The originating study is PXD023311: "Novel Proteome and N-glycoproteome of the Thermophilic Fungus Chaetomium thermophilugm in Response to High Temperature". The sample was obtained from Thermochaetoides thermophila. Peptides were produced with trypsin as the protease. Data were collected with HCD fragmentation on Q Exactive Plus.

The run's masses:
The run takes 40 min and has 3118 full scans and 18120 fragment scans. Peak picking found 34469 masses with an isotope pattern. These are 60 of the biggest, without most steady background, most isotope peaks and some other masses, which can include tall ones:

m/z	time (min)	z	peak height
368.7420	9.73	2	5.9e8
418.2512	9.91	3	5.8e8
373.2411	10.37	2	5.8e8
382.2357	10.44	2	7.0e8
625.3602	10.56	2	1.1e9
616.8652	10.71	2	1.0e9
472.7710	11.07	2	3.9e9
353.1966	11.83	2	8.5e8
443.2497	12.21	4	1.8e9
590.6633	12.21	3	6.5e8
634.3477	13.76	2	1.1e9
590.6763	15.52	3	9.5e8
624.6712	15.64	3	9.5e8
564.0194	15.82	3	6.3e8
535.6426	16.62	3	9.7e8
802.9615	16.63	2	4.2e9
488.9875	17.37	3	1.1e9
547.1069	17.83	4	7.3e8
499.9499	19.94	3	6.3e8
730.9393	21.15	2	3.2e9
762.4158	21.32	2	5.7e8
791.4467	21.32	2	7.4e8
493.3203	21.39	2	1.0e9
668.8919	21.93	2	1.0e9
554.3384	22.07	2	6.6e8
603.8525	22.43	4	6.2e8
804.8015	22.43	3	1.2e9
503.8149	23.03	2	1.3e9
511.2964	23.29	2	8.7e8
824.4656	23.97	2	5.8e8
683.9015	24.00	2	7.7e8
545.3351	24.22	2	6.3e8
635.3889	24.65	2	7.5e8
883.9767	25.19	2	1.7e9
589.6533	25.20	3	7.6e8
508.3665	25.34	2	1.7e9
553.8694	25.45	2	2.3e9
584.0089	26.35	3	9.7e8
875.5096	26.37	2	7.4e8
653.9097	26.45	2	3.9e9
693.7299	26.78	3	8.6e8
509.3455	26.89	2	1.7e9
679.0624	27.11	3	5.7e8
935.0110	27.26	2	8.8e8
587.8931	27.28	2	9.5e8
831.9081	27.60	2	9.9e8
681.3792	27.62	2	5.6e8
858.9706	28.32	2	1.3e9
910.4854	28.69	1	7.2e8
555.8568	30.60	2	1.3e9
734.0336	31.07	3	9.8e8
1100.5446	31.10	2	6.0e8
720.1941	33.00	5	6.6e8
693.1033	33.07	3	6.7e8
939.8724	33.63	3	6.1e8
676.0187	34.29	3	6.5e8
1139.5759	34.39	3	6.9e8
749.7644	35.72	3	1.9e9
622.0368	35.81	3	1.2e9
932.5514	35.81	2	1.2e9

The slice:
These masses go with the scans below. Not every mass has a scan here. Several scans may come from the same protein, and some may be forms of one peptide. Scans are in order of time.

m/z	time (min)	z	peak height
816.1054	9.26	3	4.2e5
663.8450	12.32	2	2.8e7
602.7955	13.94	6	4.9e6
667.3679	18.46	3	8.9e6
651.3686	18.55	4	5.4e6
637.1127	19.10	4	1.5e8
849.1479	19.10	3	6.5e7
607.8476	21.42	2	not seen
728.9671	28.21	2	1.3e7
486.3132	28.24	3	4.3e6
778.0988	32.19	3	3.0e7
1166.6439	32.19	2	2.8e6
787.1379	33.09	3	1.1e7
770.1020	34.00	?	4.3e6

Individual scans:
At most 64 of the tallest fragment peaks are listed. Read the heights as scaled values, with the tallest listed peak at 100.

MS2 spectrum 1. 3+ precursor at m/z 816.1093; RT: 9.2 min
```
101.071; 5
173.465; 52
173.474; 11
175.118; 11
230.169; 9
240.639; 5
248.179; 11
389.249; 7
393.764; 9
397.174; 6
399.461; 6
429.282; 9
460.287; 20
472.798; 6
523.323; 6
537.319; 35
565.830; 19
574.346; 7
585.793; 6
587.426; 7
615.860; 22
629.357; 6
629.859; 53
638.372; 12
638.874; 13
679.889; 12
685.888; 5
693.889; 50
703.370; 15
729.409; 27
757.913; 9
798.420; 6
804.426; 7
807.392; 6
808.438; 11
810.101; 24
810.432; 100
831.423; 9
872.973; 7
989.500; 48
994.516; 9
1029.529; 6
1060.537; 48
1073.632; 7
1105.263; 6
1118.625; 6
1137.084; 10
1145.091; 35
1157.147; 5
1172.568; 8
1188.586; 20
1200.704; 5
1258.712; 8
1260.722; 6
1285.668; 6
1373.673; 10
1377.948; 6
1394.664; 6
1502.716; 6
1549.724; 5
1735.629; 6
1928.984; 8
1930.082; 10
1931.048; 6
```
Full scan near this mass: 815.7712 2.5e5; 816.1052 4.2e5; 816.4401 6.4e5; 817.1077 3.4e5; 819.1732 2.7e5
Best match: (+229.16)-K(+229.16)AQASEGQQAGTQNEALTR, probability 0.99
Protein: Putative tropomyosin protein (CTHT_0027890, G0S7E8, Chaetomium thermophilum)
Matched peaks:
ion	m/z
imm Q	101.071
y_1	175.118
cleaved tag	230.169
y_3	389.249
b_3++	393.764
b_4++	429.282
y_4	460.287
b_5++	472.798
b_6++	537.319
b_7++	565.830
y_11-H2O++	585.793
b_1	587.426
b_8++	629.859
b_9++	693.889
y_6	703.370
b_10++	729.409
b_11++	757.913
b_12++	808.438
precursor-H2O+++	810.101
precursor-NH3+++	810.432
y_7	831.423
y_9	989.500
b_16++	1029.529
y_10	1060.537
b_6	1073.632
y_11	1188.586
b_8	1258.712
y_13	1373.673
y_14	1502.716

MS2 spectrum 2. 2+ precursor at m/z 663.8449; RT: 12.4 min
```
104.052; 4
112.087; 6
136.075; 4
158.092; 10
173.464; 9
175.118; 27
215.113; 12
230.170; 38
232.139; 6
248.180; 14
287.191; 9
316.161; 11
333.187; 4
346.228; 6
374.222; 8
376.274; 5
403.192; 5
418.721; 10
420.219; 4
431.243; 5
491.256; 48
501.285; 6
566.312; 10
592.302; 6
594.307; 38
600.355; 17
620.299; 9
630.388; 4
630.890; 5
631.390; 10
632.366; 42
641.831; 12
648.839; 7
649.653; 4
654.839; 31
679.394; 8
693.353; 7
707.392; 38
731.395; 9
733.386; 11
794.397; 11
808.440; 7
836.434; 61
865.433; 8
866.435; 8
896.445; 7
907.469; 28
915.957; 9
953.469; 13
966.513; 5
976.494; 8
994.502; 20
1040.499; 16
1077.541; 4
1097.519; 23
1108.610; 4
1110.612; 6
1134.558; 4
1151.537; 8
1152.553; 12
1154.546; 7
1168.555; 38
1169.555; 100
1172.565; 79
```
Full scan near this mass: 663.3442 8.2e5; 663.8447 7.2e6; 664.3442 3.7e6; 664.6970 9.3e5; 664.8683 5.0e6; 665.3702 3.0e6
Best match: (+229.16)-GSGYIEASTGR, probability 0.99
Protein: K Homology domain-containing protein (CTHT_0008720, G0S047, Chaetomium thermophilum)
Matched peaks:
ion	m/z
imm R-NH3	112.087
imm Y	136.075
y_1-NH3	158.092
y_1	175.118
y_2-NH3	215.113
cleaved tag	230.170
y_2	232.139
b_1	287.191
y_3-NH3	316.161
y_3	333.187
a_2	346.228
b_2	374.222
y_4-NH3	403.192
y_4	420.219
b_3	431.243
y_5	491.256
a_4	566.312
b_4	594.307
y_6	620.299
precursor-H2O++	654.839
a_5	679.394
b_5	707.392
y_7	733.386
a_6	808.440
b_6	836.434
y_8	896.445
b_7	907.469
y_9	953.469
a_8	966.513
b_8-H2O	976.494
b_8	994.502
y_10	1040.499
b_9-H2O	1077.541
b_10-H2O	1134.558

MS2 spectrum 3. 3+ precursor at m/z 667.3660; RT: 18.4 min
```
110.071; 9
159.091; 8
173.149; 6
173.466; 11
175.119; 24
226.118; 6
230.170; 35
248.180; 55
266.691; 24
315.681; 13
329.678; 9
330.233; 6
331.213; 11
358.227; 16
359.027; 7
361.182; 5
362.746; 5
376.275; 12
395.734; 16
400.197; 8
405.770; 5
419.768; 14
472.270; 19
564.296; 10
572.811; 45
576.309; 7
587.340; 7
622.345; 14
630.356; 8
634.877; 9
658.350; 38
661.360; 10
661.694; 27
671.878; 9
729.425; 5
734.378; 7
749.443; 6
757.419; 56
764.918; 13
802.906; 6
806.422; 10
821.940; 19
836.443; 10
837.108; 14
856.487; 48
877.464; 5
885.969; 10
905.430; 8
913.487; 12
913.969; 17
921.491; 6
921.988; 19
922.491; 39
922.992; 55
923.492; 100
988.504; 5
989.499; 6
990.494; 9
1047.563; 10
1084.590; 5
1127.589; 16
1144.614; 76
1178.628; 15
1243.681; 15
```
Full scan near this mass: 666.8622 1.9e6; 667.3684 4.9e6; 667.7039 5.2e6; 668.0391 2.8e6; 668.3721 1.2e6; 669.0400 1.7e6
Best match: (+229.16)-QNWVVPGAEEEK(+229.16)R, probability 0.99
Protein: beta-glucosidase (CTHT_0065450, G0SG87, Chaetomium thermophilum)
Matched peaks:
ion	m/z
imm W	159.091
y_1	175.119
int. PGA	226.118
cleaved tag	230.170
y_2++	266.691
a_1	330.233
y_3++	331.213
b_1	358.227
y_4++	395.734
int. NWV	400.197
b_2	472.270
y_8-NH3++	564.296
y_8++	572.811
y_9++	622.345
a_3	630.356
b_3	658.350
precursor-H2O+++	661.360
precursor-NH3+++	661.694
y_10++	671.878
a_4	729.425
b_4	757.419
y_11++	764.918
y_12++	821.940
b_5	856.487
b_12++	913.487
y_7	1047.563
y_8-NH3	1127.589
y_8	1144.614
y_9	1243.681

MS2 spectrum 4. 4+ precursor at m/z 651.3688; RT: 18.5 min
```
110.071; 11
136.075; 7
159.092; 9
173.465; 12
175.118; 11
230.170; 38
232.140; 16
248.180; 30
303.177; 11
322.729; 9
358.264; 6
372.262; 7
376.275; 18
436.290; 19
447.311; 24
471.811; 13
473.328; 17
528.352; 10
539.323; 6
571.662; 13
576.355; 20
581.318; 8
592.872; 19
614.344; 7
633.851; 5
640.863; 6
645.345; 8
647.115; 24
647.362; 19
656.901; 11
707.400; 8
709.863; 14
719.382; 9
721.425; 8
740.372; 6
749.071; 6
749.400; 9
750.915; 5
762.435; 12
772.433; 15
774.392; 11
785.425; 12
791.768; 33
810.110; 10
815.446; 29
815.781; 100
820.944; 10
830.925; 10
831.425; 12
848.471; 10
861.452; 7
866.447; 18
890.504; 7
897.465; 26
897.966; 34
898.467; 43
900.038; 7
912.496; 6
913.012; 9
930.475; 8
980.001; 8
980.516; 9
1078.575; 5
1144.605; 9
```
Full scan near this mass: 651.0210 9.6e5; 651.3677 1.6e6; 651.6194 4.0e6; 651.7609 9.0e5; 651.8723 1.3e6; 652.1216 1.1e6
Best match: no reliable match

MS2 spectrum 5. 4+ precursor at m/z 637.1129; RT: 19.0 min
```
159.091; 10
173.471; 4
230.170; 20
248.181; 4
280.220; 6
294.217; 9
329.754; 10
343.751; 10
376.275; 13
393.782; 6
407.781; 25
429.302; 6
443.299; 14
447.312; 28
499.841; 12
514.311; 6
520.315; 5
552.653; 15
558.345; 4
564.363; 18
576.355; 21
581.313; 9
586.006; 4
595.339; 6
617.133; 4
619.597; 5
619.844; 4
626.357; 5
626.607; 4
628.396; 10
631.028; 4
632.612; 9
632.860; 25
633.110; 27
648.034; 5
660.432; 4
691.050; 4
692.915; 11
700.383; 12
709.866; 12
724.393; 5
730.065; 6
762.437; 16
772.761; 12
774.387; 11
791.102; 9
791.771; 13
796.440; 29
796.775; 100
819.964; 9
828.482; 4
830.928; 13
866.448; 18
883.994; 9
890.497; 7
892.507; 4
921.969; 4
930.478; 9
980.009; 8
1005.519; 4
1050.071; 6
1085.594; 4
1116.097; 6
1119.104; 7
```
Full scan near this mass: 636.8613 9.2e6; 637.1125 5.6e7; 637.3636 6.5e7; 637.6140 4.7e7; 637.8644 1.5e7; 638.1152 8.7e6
Best match: (+229.16)-K(+229.16)VQALEQERDQWEAK(+229.16), probability 0.99
Protein: Putative tropomyosin protein (CTHT_0027890, G0S7E8, Chaetomium thermophilum)
Matched peaks:
ion	m/z
imm W	159.091
cleaved tag	230.170
b_1++	294.217
b_2++	343.751
y_1	376.275
b_3++	407.781
y_2-H2O	429.302
b_4++	443.299
y_2	447.312
b_5++	499.841
b_9+++	514.311
b_10+++	552.653
y_3-H2O	558.345
b_6++	564.363
y_3	576.355
y_7++	581.313
b_11+++	595.339
b_7++	628.396
precursor-H2O++++	632.612
precursor-NH3++++	632.860
precursor-NH3++++ iso1	633.110
b_8++	692.915
b_13+++	700.383
y_9++	709.866
y_4	762.437
y_10++	774.387
b_10-NH3++	819.964
b_10++	828.482
y_11++	830.928
y_12++	866.448
b_11-NH3++	883.994
y_5	890.497
b_11++	892.507
y_13-NH3++	921.969
y_13++	930.478
y_14++	980.009
y_6	1005.519
b_13++	1050.071
b_14++	1085.594

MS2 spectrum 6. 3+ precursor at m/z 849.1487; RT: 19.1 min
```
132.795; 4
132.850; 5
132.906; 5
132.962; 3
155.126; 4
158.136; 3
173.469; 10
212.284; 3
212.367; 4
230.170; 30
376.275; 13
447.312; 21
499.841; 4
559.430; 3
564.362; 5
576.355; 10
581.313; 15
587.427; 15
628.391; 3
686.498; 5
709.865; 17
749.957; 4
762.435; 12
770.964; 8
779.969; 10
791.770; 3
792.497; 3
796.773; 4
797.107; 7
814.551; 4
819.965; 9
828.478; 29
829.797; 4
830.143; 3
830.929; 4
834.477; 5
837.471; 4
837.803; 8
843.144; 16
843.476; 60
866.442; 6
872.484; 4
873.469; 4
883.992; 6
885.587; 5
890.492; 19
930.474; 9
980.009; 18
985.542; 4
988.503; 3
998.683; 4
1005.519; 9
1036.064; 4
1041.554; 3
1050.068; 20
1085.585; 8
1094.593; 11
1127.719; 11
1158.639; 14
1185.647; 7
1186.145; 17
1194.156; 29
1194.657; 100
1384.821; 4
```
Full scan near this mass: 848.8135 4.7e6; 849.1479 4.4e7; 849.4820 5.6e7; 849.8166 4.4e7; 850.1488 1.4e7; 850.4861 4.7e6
Same neutral mass as scan 5, at another charge and at about the same time. The peaks in common include that scan's y_5, y_6, y_7++, y_9++, y_11++, y_12++, y_13++ and y_14++.
Best match: (+229.16)-K(+229.16)VQALEQERDQWEAK(+229.16), probability 0.99
Protein: Putative tropomyosin protein (CTHT_0027890, G0S7E8, Chaetomium thermophilum)
Matched peaks:
ion	m/z
cleaved tag	230.170
y_1	376.275
y_2	447.312
b_5++	499.841
a_1	559.430
b_6++	564.362
y_3	576.355
y_7++	581.313
b_1	587.427
b_7++	628.391
b_2	686.498
y_9++	709.865
y_4	762.435
b_9++	770.964
b_3	814.551
b_10-NH3++	819.965
b_10++	828.478
y_11++	830.929
precursor-H2O+++	843.144
precursor-NH3+++	843.476
y_12++	866.442
y_5-H2O	872.484
y_5-NH3	873.469
b_11-NH3++	883.992
b_4	885.587
y_5	890.492
y_13++	930.474
y_14++	980.009
b_12++	985.542
b_5	998.683
y_6	1005.519
b_13-NH3++	1041.554
b_13++	1050.068
b_14++	1085.585
b_6	1127.719
b_8	1384.821

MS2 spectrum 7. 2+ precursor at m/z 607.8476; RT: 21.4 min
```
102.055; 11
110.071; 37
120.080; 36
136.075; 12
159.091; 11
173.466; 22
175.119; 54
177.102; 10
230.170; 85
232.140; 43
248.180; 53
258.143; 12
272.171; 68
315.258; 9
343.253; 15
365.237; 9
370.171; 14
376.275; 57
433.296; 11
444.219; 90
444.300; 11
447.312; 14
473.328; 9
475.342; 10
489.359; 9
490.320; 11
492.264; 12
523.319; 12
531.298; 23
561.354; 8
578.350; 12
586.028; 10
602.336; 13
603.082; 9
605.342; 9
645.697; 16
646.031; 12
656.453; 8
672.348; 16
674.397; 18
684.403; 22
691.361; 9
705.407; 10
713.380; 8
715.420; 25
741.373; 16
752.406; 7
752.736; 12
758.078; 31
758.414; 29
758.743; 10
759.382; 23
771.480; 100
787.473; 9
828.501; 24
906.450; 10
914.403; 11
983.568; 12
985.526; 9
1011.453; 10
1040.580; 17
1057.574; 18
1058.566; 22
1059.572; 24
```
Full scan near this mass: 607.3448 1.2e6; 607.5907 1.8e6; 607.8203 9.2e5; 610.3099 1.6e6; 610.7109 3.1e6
Best match: (+229.16)-SVDALLPDR, probability 0.90
Protein: Arginine N-methyltransferase 2-like protein (CTHT_0057220, G0SCH2, Chaetomium thermophilum)
Matched peaks:
ion	m/z
y_1	175.119
cleaved tag	230.170
y_3-NH3	370.171
b_3	531.298
b_4	602.336
y_6	684.403
b_5	715.420
b_6	828.501
b_8	1040.580

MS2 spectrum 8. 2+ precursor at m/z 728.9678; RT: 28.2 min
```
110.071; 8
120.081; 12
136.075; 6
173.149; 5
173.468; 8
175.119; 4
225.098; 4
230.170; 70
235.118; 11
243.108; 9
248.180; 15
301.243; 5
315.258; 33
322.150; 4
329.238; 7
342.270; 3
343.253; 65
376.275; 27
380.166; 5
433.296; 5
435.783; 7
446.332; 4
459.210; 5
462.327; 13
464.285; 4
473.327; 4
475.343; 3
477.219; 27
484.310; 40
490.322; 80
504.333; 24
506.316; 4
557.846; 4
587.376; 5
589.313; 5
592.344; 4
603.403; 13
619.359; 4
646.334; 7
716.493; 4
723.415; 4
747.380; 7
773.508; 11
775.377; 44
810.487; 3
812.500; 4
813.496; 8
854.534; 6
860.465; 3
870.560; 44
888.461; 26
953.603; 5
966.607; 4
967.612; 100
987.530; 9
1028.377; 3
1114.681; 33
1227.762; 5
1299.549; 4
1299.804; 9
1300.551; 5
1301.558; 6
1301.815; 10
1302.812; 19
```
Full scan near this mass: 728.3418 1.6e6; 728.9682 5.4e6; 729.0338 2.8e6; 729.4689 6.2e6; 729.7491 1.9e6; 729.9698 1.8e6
Best match: (+229.16)-IFPPGLVQK(+229.16), probability 0.99
Protein: Vesicular-fusion protein SEC18 (CTHT_0006660, G0RYH0, Chaetomium thermophilum)
Matched peaks:
ion	m/z
imm F	120.081
cleaved tag	230.170
a_1	315.258
b_1	343.253
y_1	376.275
y_6++	435.783
a_2	462.327
int. PPGLV	464.285
y_7++	484.310
b_2	490.322
y_2	504.333
y_8++	557.846
b_3	587.376
int. PPGLVQ	592.344
y_3	603.403
y_4	716.493
y_5	773.508
b_6	854.534
y_6	870.560
b_7	953.603
y_7	967.612
y_8	1114.681

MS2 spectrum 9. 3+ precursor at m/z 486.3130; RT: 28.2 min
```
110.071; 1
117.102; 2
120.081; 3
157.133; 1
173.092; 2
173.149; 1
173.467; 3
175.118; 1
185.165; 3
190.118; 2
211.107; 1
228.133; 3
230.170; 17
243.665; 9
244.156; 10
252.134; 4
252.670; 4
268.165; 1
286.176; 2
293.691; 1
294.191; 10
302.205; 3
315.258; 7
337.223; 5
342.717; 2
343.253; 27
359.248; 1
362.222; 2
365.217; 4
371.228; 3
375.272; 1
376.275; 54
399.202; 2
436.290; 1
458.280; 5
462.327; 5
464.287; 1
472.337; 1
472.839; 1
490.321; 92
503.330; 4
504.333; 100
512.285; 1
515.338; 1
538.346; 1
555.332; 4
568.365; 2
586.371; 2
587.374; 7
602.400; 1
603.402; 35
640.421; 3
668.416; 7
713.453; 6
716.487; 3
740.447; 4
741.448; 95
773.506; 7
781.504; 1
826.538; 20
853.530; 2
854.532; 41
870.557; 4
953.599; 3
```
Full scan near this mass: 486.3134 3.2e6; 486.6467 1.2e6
The same neutral mass as scan 8, at another charge and at about the same time. Shared peaks include scan 8's b_6, b_7, y_1, y_2, y_3, y_4, y_5 and y_6.
Best match: (+229.16)-IFPPGLVQK(+229.16), probability 0.99
Protein: Vesicular-fusion protein SEC18 (CTHT_0006660, G0RYH0, Chaetomium thermophilum)
Matched peaks:
ion	m/z
imm F	120.081
int. VQ	228.133
cleaved tag	230.170
y_2-NH3++	244.156
int. PPG	252.134
y_2++	252.670
int. PGL	268.165
y_3-NH3++	293.691
y_3++	302.205
a_1	315.258
b_1	343.253
y_1-NH3	359.248
int. PPGL	365.217
y_1	376.275
int. FPPG	399.202
a_2	462.327
int. PPGLV	464.287
b_2	490.321
y_2	504.333
y_3-NH3	586.371
b_3	587.374
y_3	603.402
a_5	713.453
y_4	716.487
b_5	741.448
y_5	773.506
a_6	826.538
y_6-NH3	853.530
b_6	854.532
y_6	870.557
b_7	953.599

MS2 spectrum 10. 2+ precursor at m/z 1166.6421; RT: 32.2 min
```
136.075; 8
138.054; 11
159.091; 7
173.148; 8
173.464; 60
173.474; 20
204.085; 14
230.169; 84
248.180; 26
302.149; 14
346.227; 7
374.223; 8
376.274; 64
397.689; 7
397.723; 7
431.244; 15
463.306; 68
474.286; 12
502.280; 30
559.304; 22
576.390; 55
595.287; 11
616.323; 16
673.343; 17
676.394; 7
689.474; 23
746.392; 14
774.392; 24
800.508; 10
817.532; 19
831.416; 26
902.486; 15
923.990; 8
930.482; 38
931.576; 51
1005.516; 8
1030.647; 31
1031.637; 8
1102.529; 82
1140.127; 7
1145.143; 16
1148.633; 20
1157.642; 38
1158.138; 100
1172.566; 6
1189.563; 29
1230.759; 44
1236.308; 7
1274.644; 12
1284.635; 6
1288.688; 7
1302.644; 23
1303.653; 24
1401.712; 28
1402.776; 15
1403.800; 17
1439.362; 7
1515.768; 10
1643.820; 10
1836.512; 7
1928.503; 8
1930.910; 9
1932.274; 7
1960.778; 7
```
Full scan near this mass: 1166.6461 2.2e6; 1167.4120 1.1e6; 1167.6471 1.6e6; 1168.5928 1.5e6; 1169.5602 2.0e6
Best match: (+229.16)-GSGAGGGTGVGDSIVNQLLSK(+229.16), probability 0.99
Protein: Vesicular-fusion protein SEC18 (CTHT_0006660, G0RYH0, Chaetomium thermophilum)
Matched peaks:
ion	m/z
cleaved tag	230.169
a_2	346.227
b_2	374.223
y_1	376.274
b_3	431.244
y_2	463.306
a_4	474.286
b_4	502.280
b_5	559.304
y_3	576.390
b_6	616.323
b_7	673.343
y_4	689.474
b_8	774.392
y_5-NH3	800.508
y_5	817.532
b_9	831.416
a_10	902.486
b_10	930.482
y_6	931.576
y_7	1030.647
b_12	1102.529
precursor-H2O++	1157.642
precursor-NH3++	1158.138
b_13	1189.563
y_9	1230.759
a_14	1274.644
b_14-H2O	1284.635
b_14	1302.644
b_14 iso1	1303.653
b_15	1401.712
b_16	1515.768
b_17	1643.820

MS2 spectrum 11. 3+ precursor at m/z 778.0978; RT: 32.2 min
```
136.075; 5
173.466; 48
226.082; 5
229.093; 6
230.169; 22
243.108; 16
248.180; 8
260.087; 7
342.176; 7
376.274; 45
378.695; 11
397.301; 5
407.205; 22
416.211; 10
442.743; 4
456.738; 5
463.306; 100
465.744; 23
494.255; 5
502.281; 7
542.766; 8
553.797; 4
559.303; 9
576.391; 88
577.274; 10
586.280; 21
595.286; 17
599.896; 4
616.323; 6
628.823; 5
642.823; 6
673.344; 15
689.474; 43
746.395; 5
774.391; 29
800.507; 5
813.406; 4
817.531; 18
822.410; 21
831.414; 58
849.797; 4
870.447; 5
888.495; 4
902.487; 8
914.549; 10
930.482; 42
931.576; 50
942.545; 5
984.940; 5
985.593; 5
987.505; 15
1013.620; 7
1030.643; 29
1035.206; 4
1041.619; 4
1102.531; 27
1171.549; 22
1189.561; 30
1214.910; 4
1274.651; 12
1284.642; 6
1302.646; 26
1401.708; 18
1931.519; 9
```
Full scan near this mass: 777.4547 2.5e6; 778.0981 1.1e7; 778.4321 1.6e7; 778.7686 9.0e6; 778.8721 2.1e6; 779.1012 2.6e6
Same neutral mass as scan 10, at another charge and at about the same time. Recurring here: that scan's b_15, y_1, y_2, y_3, y_4, y_5, y_6 and y_7.
Best match: (+229.16)-GSGAGGGTGVGDSIVNQLLSK(+229.16), probability 0.99
Protein: Vesicular-fusion protein SEC18 (CTHT_0006660, G0RYH0, Chaetomium thermophilum)
Matched peaks:
ion	m/z
cleaved tag	230.169
int. NQ	243.108
int. GDS	260.087
int. VNQ	342.176
y_1	376.274
y_2	463.306
b_4	502.281
b_5	559.303
y_3	576.391
b_6	616.323
b_7	673.344
y_4	689.474
a_8	746.395
b_8	774.391
y_5-NH3	800.507
b_9-H2O	813.406
y_5	817.531
b_9	831.414
a_10	902.487
y_6-NH3	914.549
b_10	930.482
y_6	931.576
b_11	987.505
y_7-NH3	1013.620
y_7	1030.643
b_12	1102.531
b_13-H2O	1171.549
b_13	1189.561
a_14	1274.651
b_14-H2O	1284.642
b_14	1302.646
b_15	1401.708

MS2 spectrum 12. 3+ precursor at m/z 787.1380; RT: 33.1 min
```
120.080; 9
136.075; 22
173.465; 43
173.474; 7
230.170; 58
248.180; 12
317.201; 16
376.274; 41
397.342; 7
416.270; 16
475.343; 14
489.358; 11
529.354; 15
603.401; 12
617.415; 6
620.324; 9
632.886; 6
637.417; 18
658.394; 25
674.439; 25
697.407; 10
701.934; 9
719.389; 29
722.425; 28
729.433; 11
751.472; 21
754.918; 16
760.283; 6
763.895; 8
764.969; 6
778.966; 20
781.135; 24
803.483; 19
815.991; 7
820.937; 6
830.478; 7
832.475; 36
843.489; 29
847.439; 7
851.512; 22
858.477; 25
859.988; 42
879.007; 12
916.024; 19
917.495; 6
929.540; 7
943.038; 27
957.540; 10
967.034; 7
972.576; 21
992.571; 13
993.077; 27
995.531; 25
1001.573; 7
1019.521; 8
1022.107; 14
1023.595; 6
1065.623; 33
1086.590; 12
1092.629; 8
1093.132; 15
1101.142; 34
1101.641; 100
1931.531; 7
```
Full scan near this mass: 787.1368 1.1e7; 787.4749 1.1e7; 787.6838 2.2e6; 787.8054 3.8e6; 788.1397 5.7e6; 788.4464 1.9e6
Best match: (+229.16)-SVLEAEVEK(+229.16)LEAQVK(+229.16), probability 0.99
Protein: Putative tropomyosin protein (CTHT_0027890, G0S7E8, Chaetomium thermophilum)
Matched peaks:
ion	m/z
cleaved tag	230.170
b_1	317.201
y_1	376.274
b_2	416.270
y_2	475.343
b_3	529.354
y_3	603.401
y_7++	637.417
b_4	658.394
y_4	674.439
y_8++	701.934
b_9++	722.425
b_5	729.433
y_9++	751.472
b_10++	778.966
precursor-H2O+++	781.135
y_5	803.483
y_10++	815.991
a_6	830.478
b_11++	843.489
y_11++	851.512
b_6	858.477
b_12++	879.007
y_12++	916.024
b_13++	943.038
b_7	957.540
y_13++	972.576
b_14++	992.571
b_14++ iso1	993.077
y_14++	1022.107
b_8	1086.590

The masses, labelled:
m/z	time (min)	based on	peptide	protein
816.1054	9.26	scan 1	(+229.16)-K(+229.16)AQASEGQQAGTQNEALTR	Putative tropomyosin protein (G0S7E8)
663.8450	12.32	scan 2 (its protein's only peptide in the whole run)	(+229.16)-GSGYIEASTGR	K Homology domain-containing protein (G0S047) (rests on one peptide)
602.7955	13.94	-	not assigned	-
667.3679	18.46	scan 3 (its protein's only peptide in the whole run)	(+229.16)-QNWVVPGAEEEK(+229.16)R	beta-glucosidase (G0SG87) (rests on one peptide)
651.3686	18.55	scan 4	not assigned	-
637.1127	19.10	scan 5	(+229.16)-K(+229.16)VQALEQERDQWEAK(+229.16)	Putative tropomyosin protein (G0S7E8)
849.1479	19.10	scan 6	(+229.16)-K(+229.16)VQALEQERDQWEAK(+229.16)	Putative tropomyosin protein (G0S7E8)
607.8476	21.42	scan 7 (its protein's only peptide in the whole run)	(+229.16)-SVDALLPDR	Arginine N-methyltransferase 2-like protein (G0SCH2) (rests on one peptide)
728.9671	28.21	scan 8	(+229.16)-IFPPGLVQK(+229.16)	Vesicular-fusion protein SEC18 (G0RYH0)
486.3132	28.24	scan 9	(+229.16)-IFPPGLVQK(+229.16)	Vesicular-fusion protein SEC18 (G0RYH0)
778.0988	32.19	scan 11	(+229.16)-GSGAGGGTGVGDSIVNQLLSK(+229.16)	Vesicular-fusion protein SEC18 (G0RYH0)
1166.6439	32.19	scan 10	(+229.16)-GSGAGGGTGVGDSIVNQLLSK(+229.16)	Vesicular-fusion protein SEC18 (G0RYH0)
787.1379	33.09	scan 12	(+229.16)-SVLEAEVEK(+229.16)LEAQVK(+229.16)	Putative tropomyosin protein (G0S7E8)
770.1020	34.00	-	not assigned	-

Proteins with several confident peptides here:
- Scans 1, 5, 6 and 12: 3 peptides of Putative tropomyosin protein (CTHT_0027890, G0S7E8, Chaetomium thermophilum). These scans cover residues 51-65, 68-86 and 122-136 of its 161 residues.
- Scans 8, 9, 10 and 11: 2 peptides of Vesicular-fusion protein SEC18 (CTHT_0006660, G0RYH0, Chaetomium thermophilum). These scans cover residues 365-373 and 464-484 of its 900 residues.